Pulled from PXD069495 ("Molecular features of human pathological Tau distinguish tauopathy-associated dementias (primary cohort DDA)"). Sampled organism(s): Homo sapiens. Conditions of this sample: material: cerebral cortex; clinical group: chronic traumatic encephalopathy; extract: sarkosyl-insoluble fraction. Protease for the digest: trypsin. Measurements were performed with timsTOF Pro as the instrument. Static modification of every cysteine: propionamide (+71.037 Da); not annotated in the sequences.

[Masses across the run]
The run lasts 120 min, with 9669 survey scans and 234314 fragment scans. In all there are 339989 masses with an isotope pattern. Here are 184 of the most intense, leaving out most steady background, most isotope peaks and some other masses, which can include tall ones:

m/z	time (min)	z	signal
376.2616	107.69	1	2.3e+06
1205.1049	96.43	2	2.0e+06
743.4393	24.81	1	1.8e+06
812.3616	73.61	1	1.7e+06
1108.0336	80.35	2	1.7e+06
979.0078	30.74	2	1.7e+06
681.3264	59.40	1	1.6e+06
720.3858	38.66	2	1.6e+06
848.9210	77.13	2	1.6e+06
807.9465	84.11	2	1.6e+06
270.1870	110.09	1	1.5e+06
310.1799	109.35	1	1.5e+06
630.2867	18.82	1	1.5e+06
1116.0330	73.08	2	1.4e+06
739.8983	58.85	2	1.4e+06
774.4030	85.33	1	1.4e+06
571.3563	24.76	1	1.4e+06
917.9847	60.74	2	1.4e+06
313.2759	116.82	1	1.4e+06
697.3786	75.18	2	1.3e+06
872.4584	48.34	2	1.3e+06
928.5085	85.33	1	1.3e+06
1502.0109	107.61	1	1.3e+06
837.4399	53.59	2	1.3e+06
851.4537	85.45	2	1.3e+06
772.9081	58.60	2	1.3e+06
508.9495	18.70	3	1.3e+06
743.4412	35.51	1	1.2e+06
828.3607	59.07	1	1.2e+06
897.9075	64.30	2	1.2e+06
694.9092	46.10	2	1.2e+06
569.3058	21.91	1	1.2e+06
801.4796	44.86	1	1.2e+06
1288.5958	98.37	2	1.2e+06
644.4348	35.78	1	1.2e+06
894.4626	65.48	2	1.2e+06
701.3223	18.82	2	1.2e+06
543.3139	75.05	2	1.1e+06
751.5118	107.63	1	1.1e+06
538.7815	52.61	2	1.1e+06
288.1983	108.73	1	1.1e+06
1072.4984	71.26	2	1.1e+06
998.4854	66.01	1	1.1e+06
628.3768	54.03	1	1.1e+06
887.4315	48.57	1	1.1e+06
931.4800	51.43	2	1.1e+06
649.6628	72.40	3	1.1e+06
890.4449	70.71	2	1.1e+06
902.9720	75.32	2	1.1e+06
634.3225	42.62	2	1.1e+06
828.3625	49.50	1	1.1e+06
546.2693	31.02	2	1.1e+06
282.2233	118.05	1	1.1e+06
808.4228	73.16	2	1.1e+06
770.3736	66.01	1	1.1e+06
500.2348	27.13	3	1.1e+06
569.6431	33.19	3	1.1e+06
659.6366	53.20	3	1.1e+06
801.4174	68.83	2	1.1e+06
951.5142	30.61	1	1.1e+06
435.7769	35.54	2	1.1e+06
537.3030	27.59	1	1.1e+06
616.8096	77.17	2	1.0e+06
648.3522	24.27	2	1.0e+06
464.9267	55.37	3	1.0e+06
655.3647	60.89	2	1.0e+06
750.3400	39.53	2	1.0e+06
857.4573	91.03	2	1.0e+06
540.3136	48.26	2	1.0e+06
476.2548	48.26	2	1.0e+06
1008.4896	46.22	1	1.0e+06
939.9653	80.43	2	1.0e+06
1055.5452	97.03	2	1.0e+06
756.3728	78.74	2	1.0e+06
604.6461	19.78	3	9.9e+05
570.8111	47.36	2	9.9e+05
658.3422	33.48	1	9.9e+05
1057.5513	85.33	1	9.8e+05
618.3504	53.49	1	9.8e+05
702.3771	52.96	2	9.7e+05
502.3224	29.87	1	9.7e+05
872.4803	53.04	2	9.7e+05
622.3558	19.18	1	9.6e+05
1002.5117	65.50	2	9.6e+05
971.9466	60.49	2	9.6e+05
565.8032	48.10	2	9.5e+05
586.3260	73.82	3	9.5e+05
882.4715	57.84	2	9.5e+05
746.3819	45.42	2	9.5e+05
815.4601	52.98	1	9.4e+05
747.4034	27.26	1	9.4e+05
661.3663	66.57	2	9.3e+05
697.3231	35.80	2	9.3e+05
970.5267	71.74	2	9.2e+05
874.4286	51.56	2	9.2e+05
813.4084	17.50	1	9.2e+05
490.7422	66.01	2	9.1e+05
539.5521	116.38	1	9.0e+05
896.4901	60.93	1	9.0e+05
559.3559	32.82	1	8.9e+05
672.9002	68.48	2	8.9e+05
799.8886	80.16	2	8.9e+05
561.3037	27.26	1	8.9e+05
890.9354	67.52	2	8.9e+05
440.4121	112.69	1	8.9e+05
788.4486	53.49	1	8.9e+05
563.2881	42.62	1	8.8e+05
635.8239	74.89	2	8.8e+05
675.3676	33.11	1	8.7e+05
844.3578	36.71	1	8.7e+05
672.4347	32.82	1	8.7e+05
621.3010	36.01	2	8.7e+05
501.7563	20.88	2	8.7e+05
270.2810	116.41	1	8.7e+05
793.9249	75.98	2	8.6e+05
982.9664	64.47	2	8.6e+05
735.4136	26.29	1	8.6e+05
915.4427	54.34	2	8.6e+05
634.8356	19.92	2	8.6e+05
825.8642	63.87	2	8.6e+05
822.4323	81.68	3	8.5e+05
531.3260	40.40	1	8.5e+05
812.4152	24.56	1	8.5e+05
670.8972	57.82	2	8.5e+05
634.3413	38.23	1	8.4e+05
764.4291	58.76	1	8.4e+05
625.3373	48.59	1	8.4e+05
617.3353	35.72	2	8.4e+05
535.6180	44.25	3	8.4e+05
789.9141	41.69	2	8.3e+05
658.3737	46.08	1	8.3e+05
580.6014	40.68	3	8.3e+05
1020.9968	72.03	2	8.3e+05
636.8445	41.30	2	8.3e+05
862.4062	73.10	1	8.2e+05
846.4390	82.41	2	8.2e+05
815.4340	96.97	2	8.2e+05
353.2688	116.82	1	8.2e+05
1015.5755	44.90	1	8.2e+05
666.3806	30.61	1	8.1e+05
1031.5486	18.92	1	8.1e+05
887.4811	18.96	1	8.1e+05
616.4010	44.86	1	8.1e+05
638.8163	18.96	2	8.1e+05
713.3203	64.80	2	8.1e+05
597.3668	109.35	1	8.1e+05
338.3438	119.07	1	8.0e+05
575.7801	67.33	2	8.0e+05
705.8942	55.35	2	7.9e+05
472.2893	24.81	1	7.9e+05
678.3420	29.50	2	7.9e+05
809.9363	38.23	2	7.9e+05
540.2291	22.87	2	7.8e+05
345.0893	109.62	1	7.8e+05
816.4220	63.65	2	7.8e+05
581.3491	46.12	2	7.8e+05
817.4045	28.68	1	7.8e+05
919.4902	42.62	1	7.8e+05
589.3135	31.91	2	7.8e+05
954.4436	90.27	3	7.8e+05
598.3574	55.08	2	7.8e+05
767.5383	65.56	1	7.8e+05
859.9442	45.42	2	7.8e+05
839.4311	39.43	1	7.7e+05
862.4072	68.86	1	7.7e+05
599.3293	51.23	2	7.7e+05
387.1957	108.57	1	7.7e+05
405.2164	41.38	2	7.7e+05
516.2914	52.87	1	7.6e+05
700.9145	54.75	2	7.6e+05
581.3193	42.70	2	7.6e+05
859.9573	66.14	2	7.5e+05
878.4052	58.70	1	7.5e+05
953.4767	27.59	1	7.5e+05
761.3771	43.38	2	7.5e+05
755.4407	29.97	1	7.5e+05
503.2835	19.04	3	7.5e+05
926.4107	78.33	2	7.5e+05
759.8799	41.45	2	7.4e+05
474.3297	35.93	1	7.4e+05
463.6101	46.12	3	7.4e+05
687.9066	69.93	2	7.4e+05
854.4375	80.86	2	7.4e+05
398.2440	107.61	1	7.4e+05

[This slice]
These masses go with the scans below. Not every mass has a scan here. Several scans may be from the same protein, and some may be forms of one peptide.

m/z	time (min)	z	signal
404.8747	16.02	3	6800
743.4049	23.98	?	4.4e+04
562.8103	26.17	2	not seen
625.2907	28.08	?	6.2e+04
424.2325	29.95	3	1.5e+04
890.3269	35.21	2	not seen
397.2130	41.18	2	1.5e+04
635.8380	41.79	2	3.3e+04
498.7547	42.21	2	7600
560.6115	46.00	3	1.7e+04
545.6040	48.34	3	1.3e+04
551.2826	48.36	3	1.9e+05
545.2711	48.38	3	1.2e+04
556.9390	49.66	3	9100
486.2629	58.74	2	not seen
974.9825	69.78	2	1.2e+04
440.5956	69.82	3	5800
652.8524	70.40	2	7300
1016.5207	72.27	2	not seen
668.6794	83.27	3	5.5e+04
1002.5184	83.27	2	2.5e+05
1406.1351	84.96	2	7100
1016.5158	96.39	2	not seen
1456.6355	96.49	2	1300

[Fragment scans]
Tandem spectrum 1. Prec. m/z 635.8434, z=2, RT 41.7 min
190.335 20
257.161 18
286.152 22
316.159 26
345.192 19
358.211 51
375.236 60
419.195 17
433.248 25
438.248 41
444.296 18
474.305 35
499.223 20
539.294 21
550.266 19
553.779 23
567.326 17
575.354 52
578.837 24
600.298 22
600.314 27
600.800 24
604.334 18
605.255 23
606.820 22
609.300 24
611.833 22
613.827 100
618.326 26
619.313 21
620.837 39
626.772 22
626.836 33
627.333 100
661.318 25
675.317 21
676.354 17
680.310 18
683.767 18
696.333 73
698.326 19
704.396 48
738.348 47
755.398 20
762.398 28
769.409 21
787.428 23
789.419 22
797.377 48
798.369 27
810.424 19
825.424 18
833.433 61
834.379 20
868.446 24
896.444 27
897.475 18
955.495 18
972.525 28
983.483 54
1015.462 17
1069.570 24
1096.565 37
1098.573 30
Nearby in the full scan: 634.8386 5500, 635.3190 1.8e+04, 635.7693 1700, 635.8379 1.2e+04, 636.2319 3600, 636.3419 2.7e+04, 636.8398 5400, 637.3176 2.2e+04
Interpreted peaks: 375.236 y3 +SLR, 474.305 y4 +V, 575.354 y5 +T, 704.396 y6 +E, 833.433 y7 +E, 438.248 b4, 696.333 b6 +EE, 797.377 b7 +T, 896.444 b8 +V, 983.483 b9 +S, 1096.565 b10 +L, 358.211 y3-NH3, 550.266 b5-NH3, 626.836 p-H2O^2, 627.333 p-NH3^2
Call: (-18.01)-EGIREETVSLR [0.70]
From: Proteasome subunit beta type-1 (PSMB1, P20618), if the peptide is right

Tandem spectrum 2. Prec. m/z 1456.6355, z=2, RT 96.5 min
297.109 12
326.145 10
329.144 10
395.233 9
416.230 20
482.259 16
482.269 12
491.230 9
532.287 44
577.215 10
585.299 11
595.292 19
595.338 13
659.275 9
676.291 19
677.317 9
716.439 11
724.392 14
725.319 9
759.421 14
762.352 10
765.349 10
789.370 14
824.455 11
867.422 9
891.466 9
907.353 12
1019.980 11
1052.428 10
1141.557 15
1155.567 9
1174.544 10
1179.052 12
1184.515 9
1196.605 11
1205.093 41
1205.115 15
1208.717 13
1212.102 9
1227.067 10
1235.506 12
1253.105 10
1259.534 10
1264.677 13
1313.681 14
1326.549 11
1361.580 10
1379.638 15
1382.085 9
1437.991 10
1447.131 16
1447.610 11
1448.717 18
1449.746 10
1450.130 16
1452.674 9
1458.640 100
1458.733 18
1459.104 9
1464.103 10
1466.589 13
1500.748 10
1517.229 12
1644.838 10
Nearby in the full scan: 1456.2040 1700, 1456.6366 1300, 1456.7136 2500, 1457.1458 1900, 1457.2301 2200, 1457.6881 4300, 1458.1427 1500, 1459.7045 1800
Interpreted peaks: 395.233 y3 +FTK, 482.259 y4 +S, 595.338 y5 +L, 724.392 y6 +E, 577.215 b5, 676.291 b6 +V, 789.370 b7 +I, 659.275 b6-NH3, 1447.610 p-H2O^2
Call: FAENDVIGCFADFECGNDVELSFTK [0.90]
From: Heterogeneous nuclear ribonucleoprotein U-like protein 1 (HNRNPUL1, Q9BUJ2)

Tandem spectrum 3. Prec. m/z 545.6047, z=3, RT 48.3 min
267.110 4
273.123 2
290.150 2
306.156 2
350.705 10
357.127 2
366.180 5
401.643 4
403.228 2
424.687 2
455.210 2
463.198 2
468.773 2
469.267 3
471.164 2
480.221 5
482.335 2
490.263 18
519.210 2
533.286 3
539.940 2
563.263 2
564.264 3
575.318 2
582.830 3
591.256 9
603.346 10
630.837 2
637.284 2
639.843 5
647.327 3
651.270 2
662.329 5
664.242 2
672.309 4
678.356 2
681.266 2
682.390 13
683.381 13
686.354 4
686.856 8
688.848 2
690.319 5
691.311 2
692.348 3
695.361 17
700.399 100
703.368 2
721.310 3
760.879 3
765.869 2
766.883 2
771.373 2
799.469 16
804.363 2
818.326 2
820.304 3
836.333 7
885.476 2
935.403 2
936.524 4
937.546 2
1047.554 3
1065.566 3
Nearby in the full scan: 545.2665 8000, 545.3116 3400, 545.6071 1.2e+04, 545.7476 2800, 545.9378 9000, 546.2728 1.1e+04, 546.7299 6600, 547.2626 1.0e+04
Interpreted peaks: 290.150 y2 +DR, 403.228 y3 +L, 490.263 y4 +S, 603.346 y5 +L, 700.399 y6 +P, 350.705 y6^2, 799.469 y7 +V, 936.524 y8 +H, 468.773 y8^2, 1065.566 y9 +E, 533.286 y9^2, 582.830 y10^2 +V, 639.843 y11^2 +N, 695.361 y12^2 +Q(-17.03), 760.879 y13^2 +M, 357.127 b3 +NMQ(-17.03), 471.164 b4 +N, 836.333 b7 +VEH, 935.403 b8 +V, 273.123 y2-NH3, 682.390 y6-H2O, 683.381 y6-NH3, 1047.554 y9-H2O, 630.837 y11-H2O^2, 686.354 y12-H2O^2, 686.856 y12-NH3^2, 681.266 b6-H2O, 818.326 b7-H2O, 564.264 b10-H2O^2, 267.110 internal EH, 366.180 internal VEH, 480.221 internal NVEH
Call: NMQ(-17.03)NVEHVPLSLDR [0.70]
From: Proteasome subunit beta type-1 (PSMB1, P20618), if the peptide is right

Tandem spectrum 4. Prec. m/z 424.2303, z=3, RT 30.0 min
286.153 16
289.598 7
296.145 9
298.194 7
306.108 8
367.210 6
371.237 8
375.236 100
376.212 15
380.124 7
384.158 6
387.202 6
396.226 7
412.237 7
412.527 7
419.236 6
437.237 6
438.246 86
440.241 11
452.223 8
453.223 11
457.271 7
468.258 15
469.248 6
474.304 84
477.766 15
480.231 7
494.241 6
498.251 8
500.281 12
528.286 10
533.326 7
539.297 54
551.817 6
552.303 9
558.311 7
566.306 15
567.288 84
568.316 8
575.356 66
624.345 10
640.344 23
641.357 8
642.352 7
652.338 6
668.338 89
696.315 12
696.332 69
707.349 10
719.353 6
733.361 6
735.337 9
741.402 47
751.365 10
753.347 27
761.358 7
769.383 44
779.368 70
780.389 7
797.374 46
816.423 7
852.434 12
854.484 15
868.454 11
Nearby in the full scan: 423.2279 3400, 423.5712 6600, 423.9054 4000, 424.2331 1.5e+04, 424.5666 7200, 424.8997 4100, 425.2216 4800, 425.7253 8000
Interpreted peaks: 375.236 y3 +SLR, 474.304 y4 +V, 575.356 y5 +T, 551.817 y9^2, 438.246 b4, 567.288 b5 +E, 696.332 b6 +E, 797.374 b7 +T, 779.368 b7-H2O, 539.297 a5, 668.338 a6, 769.383 a7, 286.153 internal RE
Call: (-18.01)-EGIREETVSLR [0.60]
From: Proteasome subunit beta type-1 (PSMB1, P20618), if the peptide is right

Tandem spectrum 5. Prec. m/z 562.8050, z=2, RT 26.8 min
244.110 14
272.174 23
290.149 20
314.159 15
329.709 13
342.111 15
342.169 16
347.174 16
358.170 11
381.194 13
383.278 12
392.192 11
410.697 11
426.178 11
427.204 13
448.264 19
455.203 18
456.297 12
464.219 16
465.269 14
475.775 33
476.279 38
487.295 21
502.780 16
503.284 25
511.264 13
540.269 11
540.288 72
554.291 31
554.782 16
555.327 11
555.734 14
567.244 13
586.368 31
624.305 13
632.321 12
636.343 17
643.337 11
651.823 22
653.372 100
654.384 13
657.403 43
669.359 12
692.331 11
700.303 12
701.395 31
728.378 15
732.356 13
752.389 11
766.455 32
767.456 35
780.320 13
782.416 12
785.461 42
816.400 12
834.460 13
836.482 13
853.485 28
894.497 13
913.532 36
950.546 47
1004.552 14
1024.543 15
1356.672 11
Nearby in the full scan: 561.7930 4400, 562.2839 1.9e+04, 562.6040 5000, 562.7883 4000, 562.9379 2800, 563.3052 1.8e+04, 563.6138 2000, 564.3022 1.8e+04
Interpreted peaks: 290.149 y2 +DR, 427.204 y3 +H, 540.288 y4 +L, 653.372 y5 +I, 766.455 y6 +I, 853.485 y7 +S, 950.546 y8 +P, 475.775 y8^2, 636.343 y5-NH3, 244.110 a2, 554.291 p-NH3^2, 476.279 y8^2 iso1
Call: CPSIILHDR [0.99]
From: Prenylcysteine oxidase 1 (PCYOX1, Q9UHG3)

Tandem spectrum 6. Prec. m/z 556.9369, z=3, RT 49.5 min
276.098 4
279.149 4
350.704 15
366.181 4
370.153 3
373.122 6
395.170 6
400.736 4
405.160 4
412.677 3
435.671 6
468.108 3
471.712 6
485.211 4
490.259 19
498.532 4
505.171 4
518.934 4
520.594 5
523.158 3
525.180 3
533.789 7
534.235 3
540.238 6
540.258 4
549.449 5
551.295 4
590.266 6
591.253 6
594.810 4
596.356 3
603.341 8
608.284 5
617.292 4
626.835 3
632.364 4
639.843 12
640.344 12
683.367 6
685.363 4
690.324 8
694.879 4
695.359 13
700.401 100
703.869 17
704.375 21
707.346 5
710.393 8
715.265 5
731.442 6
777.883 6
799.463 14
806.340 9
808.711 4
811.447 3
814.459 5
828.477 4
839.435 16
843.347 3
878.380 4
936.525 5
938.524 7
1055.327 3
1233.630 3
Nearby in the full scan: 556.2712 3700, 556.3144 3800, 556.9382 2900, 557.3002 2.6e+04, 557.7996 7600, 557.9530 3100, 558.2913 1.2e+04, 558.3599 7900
Interpreted peaks: 490.259 y4, 603.341 y5 +L, 700.401 y6 +P, 350.704 y6^2, 799.463 y7 +V, 936.525 y8 +H, 639.843 y11^2 +NVE, 703.869 y12^2 +Q, 505.171 b4, 435.671 b7^2 +VEH, 485.211 b8^2 +V, 590.266 b10^2 +PL, 690.324 b12^2 +SL, 683.367 y6-NH3, 694.879 y12-H2O^2, 695.359 y12-NH3^2, 373.122 b3-H2O, 540.238 b5-CH4SO, 715.265 b6-H2O, 806.340 b7-CH4SO, 276.098 internal M(+15.99)Q, 640.344 y11^2 iso1, 704.375 y12^2 iso1
Call: N(+0.98)M(+15.99)QNVEHVPLSLDR [0.55]; alternatively NM(+15.99)Q(+0.98)NVEHVPLSLDR [0.25]; alternatively NM(+15.99)QN(+0.98)VEHVPLSLDR [0.20]
Too few site-determining ions to place the modification firmly.
From: Proteasome subunit beta type-1 (PSMB1, P20618)

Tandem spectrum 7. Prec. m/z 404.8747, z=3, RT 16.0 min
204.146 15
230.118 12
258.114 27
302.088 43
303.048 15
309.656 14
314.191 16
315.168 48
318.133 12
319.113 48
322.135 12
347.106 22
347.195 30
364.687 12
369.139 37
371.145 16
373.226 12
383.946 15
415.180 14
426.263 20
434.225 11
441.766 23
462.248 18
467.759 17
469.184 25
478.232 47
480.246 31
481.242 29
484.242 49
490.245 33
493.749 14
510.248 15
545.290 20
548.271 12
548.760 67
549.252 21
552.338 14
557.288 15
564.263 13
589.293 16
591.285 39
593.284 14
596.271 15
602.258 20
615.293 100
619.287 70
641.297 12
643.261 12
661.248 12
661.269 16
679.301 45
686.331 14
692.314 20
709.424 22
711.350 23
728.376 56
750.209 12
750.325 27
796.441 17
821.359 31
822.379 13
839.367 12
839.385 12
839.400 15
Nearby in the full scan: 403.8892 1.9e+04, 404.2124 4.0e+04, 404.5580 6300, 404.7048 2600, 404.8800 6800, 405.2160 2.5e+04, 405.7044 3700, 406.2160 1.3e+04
Interpreted peaks: 347.195 y3 +AEK, 478.232 y4 +M, 615.293 y5 +H, 728.376 y6 +L, 364.687 y6^2, 711.350 y6-NH3, 839.400 y7-NH3, 484.242 y8-H2O^2, 548.271 y9-H2O^2, 548.760 y9-NH3^2, 469.184 internal HMAE, 510.248 internal QLHM
Call: VQEQLHMAEK [0.90]
From: Leucine zipper transcription factor-like protein 1 (LZTFL1, Q9NQ48)

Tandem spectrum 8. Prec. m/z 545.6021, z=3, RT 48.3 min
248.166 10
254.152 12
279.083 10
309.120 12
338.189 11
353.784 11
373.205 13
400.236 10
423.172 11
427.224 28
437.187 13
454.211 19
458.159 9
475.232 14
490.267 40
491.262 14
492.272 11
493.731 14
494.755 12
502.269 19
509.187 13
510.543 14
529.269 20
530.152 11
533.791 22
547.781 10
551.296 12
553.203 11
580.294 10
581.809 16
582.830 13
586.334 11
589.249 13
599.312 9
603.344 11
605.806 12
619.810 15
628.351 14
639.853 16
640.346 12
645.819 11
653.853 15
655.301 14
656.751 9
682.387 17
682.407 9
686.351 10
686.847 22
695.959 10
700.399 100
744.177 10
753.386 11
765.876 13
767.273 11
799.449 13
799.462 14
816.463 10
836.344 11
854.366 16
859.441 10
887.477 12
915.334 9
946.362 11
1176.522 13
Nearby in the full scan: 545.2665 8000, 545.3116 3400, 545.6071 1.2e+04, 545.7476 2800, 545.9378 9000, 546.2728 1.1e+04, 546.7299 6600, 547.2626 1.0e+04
Interpreted peaks: 490.267 y4, 603.344 y5 +L, 700.399 y6 +P, 799.462 y7 +V, 400.236 y7^2, 582.830 y10^2 +VEH, 639.853 y11^2 +N, 836.344 b7, 682.387 y6-H2O, 553.203 b5-NH3
Call: N(-17.03)MQNVEHVPLSLDR [0.20]; alternatively NMQ(-17.03)NVEHVPLSLDR [0.10]; alternatively NMQN(-17.03)VEHVPLSLDR [0.05]
Too few site-determining ions to place the modification firmly.
From: Proteasome subunit beta type-1 (PSMB1, P20618), if the peptide is right

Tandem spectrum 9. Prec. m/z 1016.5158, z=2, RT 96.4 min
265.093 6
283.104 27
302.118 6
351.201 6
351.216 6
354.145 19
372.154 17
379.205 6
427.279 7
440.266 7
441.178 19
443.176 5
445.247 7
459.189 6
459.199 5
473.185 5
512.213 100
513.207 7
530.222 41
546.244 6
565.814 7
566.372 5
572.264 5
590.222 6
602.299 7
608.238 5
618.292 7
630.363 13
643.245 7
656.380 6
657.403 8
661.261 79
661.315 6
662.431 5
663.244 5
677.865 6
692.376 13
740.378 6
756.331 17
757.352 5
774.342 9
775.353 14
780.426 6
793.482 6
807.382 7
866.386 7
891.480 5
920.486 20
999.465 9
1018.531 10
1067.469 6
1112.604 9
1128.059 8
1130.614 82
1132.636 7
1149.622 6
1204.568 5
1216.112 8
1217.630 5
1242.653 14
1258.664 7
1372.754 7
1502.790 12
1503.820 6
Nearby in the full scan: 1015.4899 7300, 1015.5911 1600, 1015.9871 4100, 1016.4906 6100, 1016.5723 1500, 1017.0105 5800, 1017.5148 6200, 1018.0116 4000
Interpreted peaks: 351.201 y3 +GFK, 692.376 y6 +NQV, 920.486 y8 +LD, 1130.614 y10 +PL, 565.814 y10^2, 1258.664 y11 +Q, 1502.790 y13 +ML, 372.154 b5, 459.189 b6 +S, 530.222 b7 +A, 661.261 b8 +M, 774.342 b9 +L, 999.465 b11 +QP, 1112.604 y10-H2O, 677.865 y12-NH3^2, 283.104 b4-H2O, 354.145 b5-H2O, 441.178 b6-H2O, 512.213 b7-H2O, 643.245 b8-H2O, 756.331 b9-H2O
Call: (+27.99)-AGGSASAMLQPLLDNQVGFK [0.85]
From: Proteasome subunit beta type-1 (PSMB1, P20618)

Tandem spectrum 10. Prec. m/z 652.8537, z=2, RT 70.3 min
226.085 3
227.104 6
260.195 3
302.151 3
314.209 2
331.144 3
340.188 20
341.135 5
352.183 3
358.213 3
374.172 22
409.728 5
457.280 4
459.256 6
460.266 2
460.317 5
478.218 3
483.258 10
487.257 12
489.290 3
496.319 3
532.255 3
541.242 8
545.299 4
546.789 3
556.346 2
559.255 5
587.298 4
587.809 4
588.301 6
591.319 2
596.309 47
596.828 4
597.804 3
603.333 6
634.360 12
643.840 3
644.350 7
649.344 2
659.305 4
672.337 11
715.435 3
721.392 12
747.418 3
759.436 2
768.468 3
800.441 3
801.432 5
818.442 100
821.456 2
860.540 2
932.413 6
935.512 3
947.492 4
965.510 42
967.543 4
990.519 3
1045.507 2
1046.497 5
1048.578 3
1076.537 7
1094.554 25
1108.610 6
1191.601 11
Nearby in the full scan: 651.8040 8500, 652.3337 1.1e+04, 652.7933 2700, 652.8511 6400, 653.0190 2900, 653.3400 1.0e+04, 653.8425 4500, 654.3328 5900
Interpreted peaks: 260.195 y2 +LK, 460.317 y4 +SL, 634.360 y5 +C, 721.392 y6 +S, 818.442 y7 +P, 409.728 y7^2, 965.510 y8 +F, 483.258 y8^2, 1094.554 y9 +E, 1191.601 y10 +P, 596.309 y10^2, 340.188 b3 +LPE, 487.257 b4 +F, 932.413 b8, 1045.507 b9 +L, 800.441 y7-H2O, 801.432 y7-NH3, 947.492 y8-H2O, 1076.537 y9-H2O, 587.298 y10-H2O^2, 643.840 p-H2O^2, 227.104 internal PE, 314.209 internal SLL, 374.172 internal PEF, 559.255 internal PSCSL, 672.337 internal PSCSLL
Call: LPEFPSCSLLK [0.99]
From: Leucine-rich repeat-containing protein 40 (LRRC40, Q9H9A6)

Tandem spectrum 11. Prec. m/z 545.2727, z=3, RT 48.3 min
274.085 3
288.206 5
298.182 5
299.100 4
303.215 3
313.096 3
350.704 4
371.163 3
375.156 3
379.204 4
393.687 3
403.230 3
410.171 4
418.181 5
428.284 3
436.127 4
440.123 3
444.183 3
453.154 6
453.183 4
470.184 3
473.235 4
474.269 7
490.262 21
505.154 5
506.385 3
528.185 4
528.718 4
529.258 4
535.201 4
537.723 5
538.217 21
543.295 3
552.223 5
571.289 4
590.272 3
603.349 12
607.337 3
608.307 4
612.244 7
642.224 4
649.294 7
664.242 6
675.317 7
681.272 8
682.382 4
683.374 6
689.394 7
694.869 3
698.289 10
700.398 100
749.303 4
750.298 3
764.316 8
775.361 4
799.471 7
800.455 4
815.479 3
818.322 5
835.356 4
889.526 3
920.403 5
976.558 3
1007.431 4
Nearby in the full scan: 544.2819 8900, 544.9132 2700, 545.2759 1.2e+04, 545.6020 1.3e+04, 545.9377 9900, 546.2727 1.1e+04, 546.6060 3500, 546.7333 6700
Interpreted peaks: -
Call: not identified

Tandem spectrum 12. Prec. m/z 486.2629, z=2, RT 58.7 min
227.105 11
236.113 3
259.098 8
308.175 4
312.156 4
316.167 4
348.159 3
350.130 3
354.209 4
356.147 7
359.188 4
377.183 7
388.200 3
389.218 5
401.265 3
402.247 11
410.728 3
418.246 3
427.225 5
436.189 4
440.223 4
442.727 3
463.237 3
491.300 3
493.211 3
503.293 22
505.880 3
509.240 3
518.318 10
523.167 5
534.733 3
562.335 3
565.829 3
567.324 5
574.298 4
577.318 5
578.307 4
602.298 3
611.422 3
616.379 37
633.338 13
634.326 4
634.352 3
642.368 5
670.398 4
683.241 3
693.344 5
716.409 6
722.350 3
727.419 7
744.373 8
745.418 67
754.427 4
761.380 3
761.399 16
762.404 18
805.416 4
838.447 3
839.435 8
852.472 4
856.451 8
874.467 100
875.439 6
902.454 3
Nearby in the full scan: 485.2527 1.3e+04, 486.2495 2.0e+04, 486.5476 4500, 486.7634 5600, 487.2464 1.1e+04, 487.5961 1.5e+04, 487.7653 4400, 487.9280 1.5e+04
Interpreted peaks: 402.247 y3 +NLR, 503.293 y4 +T, 616.379 y5 +I, 745.418 y6 +E, 874.467 y7 +E, 227.105 b2 +PE, 356.147 b3 +E, 727.419 y6-H2O, 856.451 y7-H2O
Call: PEEITNLR [0.99]
From: Leucine-rich repeat-containing protein 40 (LRRC40, Q9H9A6)

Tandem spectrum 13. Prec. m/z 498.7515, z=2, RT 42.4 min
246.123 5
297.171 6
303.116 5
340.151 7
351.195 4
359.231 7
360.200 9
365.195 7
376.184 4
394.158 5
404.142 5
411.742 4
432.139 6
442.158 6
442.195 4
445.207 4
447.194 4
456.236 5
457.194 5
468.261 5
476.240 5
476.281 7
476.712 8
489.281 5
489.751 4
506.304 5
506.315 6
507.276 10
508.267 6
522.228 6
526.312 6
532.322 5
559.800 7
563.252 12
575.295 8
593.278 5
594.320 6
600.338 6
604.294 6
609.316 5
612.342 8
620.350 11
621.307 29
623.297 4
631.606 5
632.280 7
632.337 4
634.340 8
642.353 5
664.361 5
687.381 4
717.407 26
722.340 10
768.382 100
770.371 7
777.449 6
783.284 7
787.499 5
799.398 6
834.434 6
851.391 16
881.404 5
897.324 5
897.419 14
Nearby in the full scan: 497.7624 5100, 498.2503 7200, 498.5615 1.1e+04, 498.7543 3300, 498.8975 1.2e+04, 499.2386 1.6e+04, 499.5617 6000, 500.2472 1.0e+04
Interpreted peaks: 360.200 y3 +GQR, 507.276 y4 +F, 621.307 y5 +N, 768.382 y6 +F, 897.419 y7 +E, 376.184 b3 +VEF, 604.294 y5-NH3, 489.751 p-H2O^2
Call: VEFNFGQR [0.99]
From: Heterogeneous nuclear ribonucleoprotein U-like protein 1 (HNRNPUL1, Q9BUJ2)

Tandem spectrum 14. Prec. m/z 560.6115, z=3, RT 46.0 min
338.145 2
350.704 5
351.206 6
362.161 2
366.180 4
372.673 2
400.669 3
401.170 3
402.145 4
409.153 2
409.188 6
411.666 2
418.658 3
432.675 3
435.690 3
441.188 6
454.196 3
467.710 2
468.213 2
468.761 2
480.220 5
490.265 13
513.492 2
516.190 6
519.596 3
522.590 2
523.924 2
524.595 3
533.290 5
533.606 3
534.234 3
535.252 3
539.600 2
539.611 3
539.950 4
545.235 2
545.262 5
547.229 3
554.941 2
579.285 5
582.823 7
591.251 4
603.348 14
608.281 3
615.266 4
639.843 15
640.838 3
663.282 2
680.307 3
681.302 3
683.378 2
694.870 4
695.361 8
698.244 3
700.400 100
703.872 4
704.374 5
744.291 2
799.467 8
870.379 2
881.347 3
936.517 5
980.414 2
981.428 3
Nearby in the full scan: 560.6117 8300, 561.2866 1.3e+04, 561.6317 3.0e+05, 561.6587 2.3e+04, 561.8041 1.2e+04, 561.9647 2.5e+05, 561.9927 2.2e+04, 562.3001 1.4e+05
Interpreted peaks: 490.265 y4, 603.348 y5 +L, 700.400 y6 +P, 350.704 y6^2, 799.467 y7 +V, 936.517 y8 +H, 468.761 y8^2, 533.290 y9^2 +E, 582.823 y10^2 +V, 639.843 y11^2 +N, 703.872 y12^2 +Q, 402.145 b3 +(+27.99)-NMQ, 516.190 b4 +N, 615.266 b5 +V, 744.291 b6 +E, 881.347 b7 +H, 441.188 b7^2, 980.414 b8 +V, 683.378 y6-NH3, 694.870 y12-H2O^2, 695.361 y12-NH3^2, 432.675 b7-NH3^2, 554.941 p-NH3^3, 366.180 internal VEH, 480.220 internal NVEH, 704.374 y12^2 iso1
Call: (+27.99)-NMQNVEHVPLSLDR [0.90]
From: Proteasome subunit beta type-1 (PSMB1, P20618)

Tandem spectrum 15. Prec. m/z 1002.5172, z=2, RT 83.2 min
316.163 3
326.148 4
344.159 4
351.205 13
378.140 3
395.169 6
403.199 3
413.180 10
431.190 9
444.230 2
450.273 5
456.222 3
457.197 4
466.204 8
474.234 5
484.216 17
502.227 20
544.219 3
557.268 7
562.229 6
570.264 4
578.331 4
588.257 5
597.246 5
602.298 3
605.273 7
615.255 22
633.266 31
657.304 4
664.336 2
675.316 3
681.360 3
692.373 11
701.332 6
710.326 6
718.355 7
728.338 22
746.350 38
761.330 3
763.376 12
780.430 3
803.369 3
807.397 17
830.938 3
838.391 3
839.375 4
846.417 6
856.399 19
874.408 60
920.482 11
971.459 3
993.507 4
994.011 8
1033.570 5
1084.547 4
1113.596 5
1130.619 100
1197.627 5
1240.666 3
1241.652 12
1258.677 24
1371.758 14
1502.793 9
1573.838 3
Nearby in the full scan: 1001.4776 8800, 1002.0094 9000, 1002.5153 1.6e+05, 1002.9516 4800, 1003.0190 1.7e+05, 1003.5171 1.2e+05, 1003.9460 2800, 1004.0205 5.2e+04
Against scan 9, this peptide measures about 28.00 Da lighter. The peaks in common include scan 9's y3, y6, y8, y10, y11 and y13. Moved by the same mass: that scan's b5 to 344.159, b6 to 431.190, b7 to 502.227, b8 to 633.266, b9 to 746.350.
Interpreted peaks: 351.205 y3 +GFK, 450.273 y4 +V, 578.331 y5 +Q, 692.373 y6 +N, 807.397 y7 +D, 920.482 y8 +L, 1033.570 y9 +L, 1130.619 y10 +P, 1258.677 y11 +Q, 1371.758 y12 +L, 1502.793 y13 +M, 1573.838 y14 +A, 830.938 y15^2 +S, 344.159 b5, 431.190 b6 +S, 502.227 b7 +A, 633.266 b8 +M, 746.350 b9 +L, 874.408 b10 +Q, 971.459 b11 +P, 1084.547 b12 +L, 1197.627 b13 +L, 1113.596 y10-NH3, 1240.666 y11-H2O, 1241.652 y11-NH3, 326.148 b5-H2O, 413.180 b6-H2O, 484.216 b7-H2O, 615.255 b8-H2O, 728.338 b9-H2O, 856.399 b10-H2O, 316.163 a5, 474.234 a7, 605.273 a8, 718.355 a9, 846.417 a10, 993.507 p-H2O^2, 994.011 p-NH3^2, 403.199 internal SAML, 444.230 internal AMLQ, 681.360 internal PLLDNQ
Call: AGGSASAMLQPLLDNQVGFK [0.99]
From: Proteasome subunit beta type-1 (PSMB1, P20618)

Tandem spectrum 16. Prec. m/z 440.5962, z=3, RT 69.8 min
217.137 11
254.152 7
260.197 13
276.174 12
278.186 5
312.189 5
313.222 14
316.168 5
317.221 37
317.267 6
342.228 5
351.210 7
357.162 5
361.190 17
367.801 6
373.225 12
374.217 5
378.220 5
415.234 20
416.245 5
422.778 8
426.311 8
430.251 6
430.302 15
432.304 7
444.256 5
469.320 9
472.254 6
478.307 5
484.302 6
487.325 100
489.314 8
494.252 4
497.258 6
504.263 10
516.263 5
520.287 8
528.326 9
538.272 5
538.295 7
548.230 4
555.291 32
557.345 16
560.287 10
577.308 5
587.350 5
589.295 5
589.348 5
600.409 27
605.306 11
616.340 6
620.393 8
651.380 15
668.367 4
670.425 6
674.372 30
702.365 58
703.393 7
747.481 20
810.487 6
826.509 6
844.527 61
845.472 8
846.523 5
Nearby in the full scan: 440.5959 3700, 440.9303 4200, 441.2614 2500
Interpreted peaks: 260.197 y2 +LK, 317.221 y3 +G, 430.302 y4 +I, 487.325 y5 +G, 600.409 y6 +L, 747.481 y7 +F, 844.527 y8 +P, 478.307 y9-NH3^2, 587.350 y11-NH3^2, 555.291 b5-H2O, 702.365 b6-H2O, 373.225 internal FKP, 415.234 internal PFLG
Call: EAFKPFLGIGLK [0.99]
From: Importin subunit beta-1 (KPNB1, Q14974)

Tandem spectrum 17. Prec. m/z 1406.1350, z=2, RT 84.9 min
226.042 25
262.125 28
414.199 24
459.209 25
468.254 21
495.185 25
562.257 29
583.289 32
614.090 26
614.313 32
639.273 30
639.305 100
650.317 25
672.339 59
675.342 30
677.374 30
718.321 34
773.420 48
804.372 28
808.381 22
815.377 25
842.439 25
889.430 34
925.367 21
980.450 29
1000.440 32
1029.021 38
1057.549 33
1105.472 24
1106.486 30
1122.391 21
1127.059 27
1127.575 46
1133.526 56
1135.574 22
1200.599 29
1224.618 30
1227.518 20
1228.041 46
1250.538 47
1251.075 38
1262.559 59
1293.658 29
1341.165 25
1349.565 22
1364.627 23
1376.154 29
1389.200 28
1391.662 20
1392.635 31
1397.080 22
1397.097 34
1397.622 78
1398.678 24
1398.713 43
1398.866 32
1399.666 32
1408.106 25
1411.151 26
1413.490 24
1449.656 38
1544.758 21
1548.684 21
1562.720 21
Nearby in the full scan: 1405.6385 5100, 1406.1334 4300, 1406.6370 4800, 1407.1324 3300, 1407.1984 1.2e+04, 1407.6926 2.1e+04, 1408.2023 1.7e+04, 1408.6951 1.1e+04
Interpreted peaks: 639.305 y7, 1133.526 y11, 1262.559 y12 +E, 1228.041 y23^2, 1349.565 y25^2 +GW, 672.339 b6, 1250.538 b11, 1397.097 p-H2O^2, 1397.622 p-NH3^2
Call: IGWSLDSCSTQ(+0.98)LGEEPFSYGYGGTGK [0.35]; alternatively IGWSLDSCSTQLGEEPFSYGYGGTGK via the M+1 peak [0.20]
Either deamidation, or the instrument picked a heavier isotope.
From: Heterogeneous nuclear ribonucleoprotein U-like protein 1 (HNRNPUL1, Q9BUJ2), if the peptide is right

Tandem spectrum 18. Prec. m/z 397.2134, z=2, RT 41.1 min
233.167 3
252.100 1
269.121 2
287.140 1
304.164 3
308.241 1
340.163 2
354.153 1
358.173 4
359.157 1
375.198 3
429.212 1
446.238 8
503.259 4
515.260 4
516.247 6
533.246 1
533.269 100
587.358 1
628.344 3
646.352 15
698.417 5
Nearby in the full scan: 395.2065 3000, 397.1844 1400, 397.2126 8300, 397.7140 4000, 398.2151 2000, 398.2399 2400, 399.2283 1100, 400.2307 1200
Interpreted peaks: 304.164 y2 +ER, 375.198 y3 +A, 446.238 y4 +A, 533.269 y5 +S, 646.352 y6 +I, 287.140 y2-NH3, 358.173 y3-NH3, 429.212 y4-NH3, 515.260 y5-H2O, 516.247 y5-NH3, 628.344 y6-H2O, 233.167 a2, 359.157 internal SAAE
Call: FISAAER [0.99]
From: Proteasome subunit beta type-1 (PSMB1, P20618)

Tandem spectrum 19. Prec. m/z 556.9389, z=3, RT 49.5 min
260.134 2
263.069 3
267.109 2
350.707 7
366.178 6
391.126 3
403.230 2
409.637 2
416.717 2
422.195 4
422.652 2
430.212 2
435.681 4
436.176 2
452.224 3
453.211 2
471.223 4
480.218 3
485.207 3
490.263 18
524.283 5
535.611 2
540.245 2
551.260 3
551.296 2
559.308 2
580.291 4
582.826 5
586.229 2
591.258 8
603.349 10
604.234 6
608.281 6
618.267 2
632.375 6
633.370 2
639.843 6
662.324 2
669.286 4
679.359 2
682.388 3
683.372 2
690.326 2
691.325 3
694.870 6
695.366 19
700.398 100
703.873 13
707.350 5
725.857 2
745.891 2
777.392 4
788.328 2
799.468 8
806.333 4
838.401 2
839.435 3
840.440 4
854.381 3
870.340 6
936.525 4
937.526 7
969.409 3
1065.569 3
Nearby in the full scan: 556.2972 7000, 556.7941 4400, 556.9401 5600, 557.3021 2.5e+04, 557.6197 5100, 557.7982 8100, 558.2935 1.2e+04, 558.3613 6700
Compared with scan 14, this peptide measures about 11.02 Da lighter. The peaks in common include scan 14's y5, y6, y6^2, y7, y8, y10^2, y11^2 and y12^2. Shifted by that mass: scan 14's b3 to 391.126, b5 to 604.234, b7 to 870.340, b8 to 969.409.
Interpreted peaks: 403.230 y3 +LDR, 490.263 y4 +S, 603.349 y5 +L, 700.398 y6 +P, 350.707 y6^2, 799.468 y7 +V, 936.525 y8 +H, 1065.569 y9 +E, 582.826 y10^2 +V, 639.843 y11^2 +N, 703.873 y12^2 +Q, 777.392 y13^2 +M(+15.99), 263.069 b2 +N(+0.98)M(+15.99), 391.126 b3 +Q, 604.234 b5 +NV, 870.340 b7 +EH, 969.409 b8 +V, 485.207 b8^2, 682.388 y6-H2O, 683.372 y6-NH3, 524.283 y9-H2O^2, 694.870 y12-H2O^2, 695.366 y12-NH3^2, 540.245 b5-CH4SO, 586.229 b5-H2O, 669.286 b6-CH4SO, 551.260 p-NH3^3, 267.109 internal EH, 366.178 internal VEH, 471.223 internal QNVE, 480.218 internal NVEH
Call: N(+0.98)M(+15.99)QNVEHVPLSLDR [0.99]
From: Proteasome subunit beta type-1 (PSMB1, P20618)

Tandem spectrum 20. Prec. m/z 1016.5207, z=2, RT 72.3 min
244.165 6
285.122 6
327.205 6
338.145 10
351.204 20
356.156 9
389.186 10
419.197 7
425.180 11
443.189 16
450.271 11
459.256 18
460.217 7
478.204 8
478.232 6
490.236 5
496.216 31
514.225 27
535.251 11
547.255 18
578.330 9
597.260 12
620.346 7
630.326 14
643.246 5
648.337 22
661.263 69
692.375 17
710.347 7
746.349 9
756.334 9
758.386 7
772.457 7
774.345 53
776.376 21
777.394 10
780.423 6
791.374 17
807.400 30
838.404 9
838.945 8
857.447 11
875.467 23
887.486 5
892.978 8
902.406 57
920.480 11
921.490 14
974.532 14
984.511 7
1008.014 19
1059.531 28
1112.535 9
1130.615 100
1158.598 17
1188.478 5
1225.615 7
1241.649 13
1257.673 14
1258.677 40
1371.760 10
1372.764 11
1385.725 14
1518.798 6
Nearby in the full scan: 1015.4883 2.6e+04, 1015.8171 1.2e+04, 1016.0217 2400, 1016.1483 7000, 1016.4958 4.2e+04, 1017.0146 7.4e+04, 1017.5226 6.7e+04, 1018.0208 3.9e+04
Interpreted peaks: 351.204 y3 +GFK, 450.271 y4 +V, 578.330 y5 +Q, 692.375 y6 +N, 807.400 y7 +D, 920.480 y8 +L, 1130.615 y10 +PL, 1258.677 y11 +Q, 1371.760 y12 +L, 661.263 b8, 774.345 b9 +L, 902.406 b10 +Q, 1112.535 b12 +PL, 1225.615 b13 +L, 1241.649 y11-NH3, 857.447 y16-H2O^2, 643.246 b8-H2O, 756.334 b9-H2O, 746.349 a9, 1008.014 p-NH3^2, 1372.764 y12 iso1
Call: (+27.99)-AGGSASAMLQPLLDNQVGFK [0.30]
From: Proteasome subunit beta type-1 (PSMB1, P20618), if the peptide is right

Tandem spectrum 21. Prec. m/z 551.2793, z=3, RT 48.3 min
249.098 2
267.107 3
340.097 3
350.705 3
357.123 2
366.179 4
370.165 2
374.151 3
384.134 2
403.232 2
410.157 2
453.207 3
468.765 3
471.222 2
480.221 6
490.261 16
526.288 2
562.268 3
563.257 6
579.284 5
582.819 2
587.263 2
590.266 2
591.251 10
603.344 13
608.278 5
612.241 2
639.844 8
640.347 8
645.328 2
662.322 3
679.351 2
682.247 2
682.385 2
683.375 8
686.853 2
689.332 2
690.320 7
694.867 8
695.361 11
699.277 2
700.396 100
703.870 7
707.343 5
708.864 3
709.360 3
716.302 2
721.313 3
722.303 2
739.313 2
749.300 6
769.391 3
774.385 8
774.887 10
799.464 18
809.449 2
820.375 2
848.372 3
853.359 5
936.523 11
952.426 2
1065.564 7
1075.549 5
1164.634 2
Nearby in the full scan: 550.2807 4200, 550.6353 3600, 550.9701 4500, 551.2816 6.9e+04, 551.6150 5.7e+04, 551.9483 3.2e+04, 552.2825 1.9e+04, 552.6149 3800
Against scan 14, the neutral mass is about 28.00 Da lighter. Shared peaks include scan 14's y6, y6^2, y7, y8, y8^2, y10^2, y11^2 and y12^2. Moved by the same mass: scan 14's b3 to 374.151, b5 to 587.263, b6 to 716.302, b7 to 853.359, b8 to 952.426.
Interpreted peaks: 403.232 y3 +LDR, 490.261 y4 +S, 603.344 y5 +L, 700.396 y6 +P, 350.705 y6^2, 799.464 y7 +V, 936.523 y8 +H, 468.765 y8^2, 1065.564 y9 +E, 1164.634 y10 +V, 582.819 y10^2, 639.844 y11^2 +N, 703.870 y12^2 +Q, 769.391 y13^2 +M, 374.151 b3 +NMQ, 587.263 b5 +NV, 716.302 b6 +E, 853.359 b7 +H, 952.426 b8 +V, 682.385 y6-H2O, 683.375 y6-NH3, 694.867 y12-H2O^2, 695.361 y12-NH3^2, 357.123 b3-NH3, 699.277 b6-NH3, 249.098 internal EH-H2O, 267.107 internal EH, 366.179 internal VEH, 471.222 internal QNVE, 480.221 internal NVEH, 526.288 internal PLSLD, 640.347 y11^2 iso1
Call: NMQNVEHVPLSLDR [0.99]
From: Proteasome subunit beta type-1 (PSMB1, P20618)

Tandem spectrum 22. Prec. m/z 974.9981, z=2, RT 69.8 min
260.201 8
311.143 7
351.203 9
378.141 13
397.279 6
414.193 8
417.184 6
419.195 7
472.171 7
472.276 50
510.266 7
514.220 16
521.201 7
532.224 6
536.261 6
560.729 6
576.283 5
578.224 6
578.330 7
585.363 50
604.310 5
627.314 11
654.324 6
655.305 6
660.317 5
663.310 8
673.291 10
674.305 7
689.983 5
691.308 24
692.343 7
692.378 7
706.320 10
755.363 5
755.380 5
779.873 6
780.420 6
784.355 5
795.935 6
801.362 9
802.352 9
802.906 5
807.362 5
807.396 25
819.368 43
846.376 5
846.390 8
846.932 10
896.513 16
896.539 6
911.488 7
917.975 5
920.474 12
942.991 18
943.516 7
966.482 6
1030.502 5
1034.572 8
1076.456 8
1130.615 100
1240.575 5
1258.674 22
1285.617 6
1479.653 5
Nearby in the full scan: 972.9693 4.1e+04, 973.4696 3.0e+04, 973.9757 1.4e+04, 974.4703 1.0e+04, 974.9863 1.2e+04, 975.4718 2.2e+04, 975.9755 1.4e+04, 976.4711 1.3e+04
Against scan 15, this peptide measures about 55.04 Da lighter. Recurring here: scan 15's y3, y5, y6, y7, y8, y10 and y11. Moved by the same mass: scan 15's b8 to 578.224 (b7 here), b9 to 691.308 (b8 here), b10 to 819.368 (b9 here).
Interpreted peaks: 351.203 y3 +GFK, 578.330 y5 +QV, 692.378 y6 +N, 807.396 y7 +D, 920.474 y8 +L, 1130.615 y10 +PL, 1258.674 y11 +Q, 917.975 y17^2, 578.224 b7, 691.308 b8 +L, 819.368 b9 +Q, 627.314 b8-CH4SO, 673.291 b8-H2O, 755.363 b9-CH4SO, 801.362 b9-H2O, 802.352 b9-NH3, 1240.575 b13-NH3, 663.310 a8, 942.991 p-CH4SO^2, 966.482 p-NH3^2, 419.195 internal SAM(+15.99)L
Call: GGSASAM(+15.99)LQPLLDNQVGFK [0.99]
From: Proteasome subunit beta type-1 (PSMB1, P20618)

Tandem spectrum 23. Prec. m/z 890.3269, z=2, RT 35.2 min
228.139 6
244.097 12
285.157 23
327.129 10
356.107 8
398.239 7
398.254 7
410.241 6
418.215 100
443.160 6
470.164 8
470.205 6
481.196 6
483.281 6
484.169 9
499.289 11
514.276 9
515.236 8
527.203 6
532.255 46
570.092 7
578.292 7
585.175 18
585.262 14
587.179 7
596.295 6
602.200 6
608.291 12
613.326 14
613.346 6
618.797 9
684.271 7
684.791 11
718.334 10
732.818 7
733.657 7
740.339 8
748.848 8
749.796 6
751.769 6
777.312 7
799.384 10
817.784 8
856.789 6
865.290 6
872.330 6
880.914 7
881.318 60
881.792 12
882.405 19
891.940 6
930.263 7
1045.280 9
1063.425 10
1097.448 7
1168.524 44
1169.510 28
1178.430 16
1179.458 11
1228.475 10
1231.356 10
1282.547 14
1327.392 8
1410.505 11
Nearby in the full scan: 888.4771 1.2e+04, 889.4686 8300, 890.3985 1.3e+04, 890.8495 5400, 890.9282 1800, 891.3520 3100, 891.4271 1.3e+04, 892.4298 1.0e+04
Interpreted peaks: 418.215 y3 +PCK, 532.255 y4 +N, 718.334 y5 +W, 1063.425 y8 +DDD, 1178.430 y9 +D, 244.097 b2 +QD, 602.200 b5 +END, 515.236 y4-NH3, 817.784 y13-NH3^2, 356.107 b3-NH3, 585.175 b5-NH3, 930.263 b8-NH3, 1045.280 b9-NH3, 1231.356 b10-NH3, 881.318 p-H2O^2
Call: QDENDDDDDWNPCK [0.90]
From: Importin subunit beta-1 (KPNB1, Q14974)

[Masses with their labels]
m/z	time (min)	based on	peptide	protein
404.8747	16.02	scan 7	VQEQLHMAEK	LZTFL1
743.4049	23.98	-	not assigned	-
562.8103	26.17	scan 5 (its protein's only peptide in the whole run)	CPSIILHDR	PCYOX1 (rests on one peptide)
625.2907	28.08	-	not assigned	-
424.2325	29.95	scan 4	(-18.01)-EGIREETVSLR (uncertain)	PSMB1, if the peptide is right
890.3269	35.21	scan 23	QDENDDDDDWNPCK	KPNB1
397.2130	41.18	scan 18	FISAAER	PSMB1
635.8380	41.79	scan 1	(-18.01)-EGIREETVSLR (uncertain)	PSMB1, if the peptide is right
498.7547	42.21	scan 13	VEFNFGQR	HNRNPUL1
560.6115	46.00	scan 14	(+27.99)-NMQNVEHVPLSLDR	PSMB1
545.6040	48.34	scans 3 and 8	NMQ(-17.03)NVEHVPLSLDR (uncertain)	PSMB1, if the peptide is right
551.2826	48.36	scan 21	NMQNVEHVPLSLDR	PSMB1
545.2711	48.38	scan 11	not assigned	-
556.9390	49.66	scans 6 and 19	N(+0.98)M(+15.99)QNVEHVPLSLDR	PSMB1
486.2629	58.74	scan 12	PEEITNLR	LRRC40
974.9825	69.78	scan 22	GGSASAM(+15.99)LQPLLDNQVGFK	PSMB1
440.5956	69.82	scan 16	EAFKPFLGIGLK	KPNB1
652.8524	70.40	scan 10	LPEFPSCSLLK	LRRC40
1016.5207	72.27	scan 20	(+27.99)-AGGSASAMLQPLLDNQVGFK (only a guess)	PSMB1, if the peptide is right
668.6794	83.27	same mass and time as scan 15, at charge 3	AGGSASAMLQPLLDNQVGFK	PSMB1
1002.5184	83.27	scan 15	AGGSASAMLQPLLDNQVGFK	PSMB1
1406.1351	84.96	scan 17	IGWSLDSCSTQ(+0.98)LGEEPFSYGYGGTGK (only a guess)	HNRNPUL1, if the peptide is right
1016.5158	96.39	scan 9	(+27.99)-AGGSASAMLQPLLDNQVGFK	PSMB1
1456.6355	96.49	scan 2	FAENDVIGCFADFECGNDVELSFTK	HNRNPUL1

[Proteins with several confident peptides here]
- Scans 2 and 13: 2 peptides of Heterogeneous nuclear ribonucleoprotein U-like protein 1 (HNRNPUL1, Q9BUJ2). These scans cover residues 323-347 and 379-386 of its 856 residues. Scan 17 may belong here too.
- Scans 6, 9, 14, 15, 18, 19, 21 and 22: 4 peptides of Proteasome subunit beta type-1 (PSMB1, P20618). These scans cover residues 165-198 and 207-213 of its 241 residues. Scans 1, 3, 4, 8 and 20 may belong here too.
- Scans 10 and 12: 2 peptides of Leucine-rich repeat-containing protein 40 (LRRC40, Q9H9A6). These scans cover residues 144-151 and 258-268 of its 602 residues.
- Scans 16 and 23: 2 peptides of Importin subunit beta-1 (KPNB1, Q14974). These scans cover residues 333-346 and 648-659 of its 876 residues.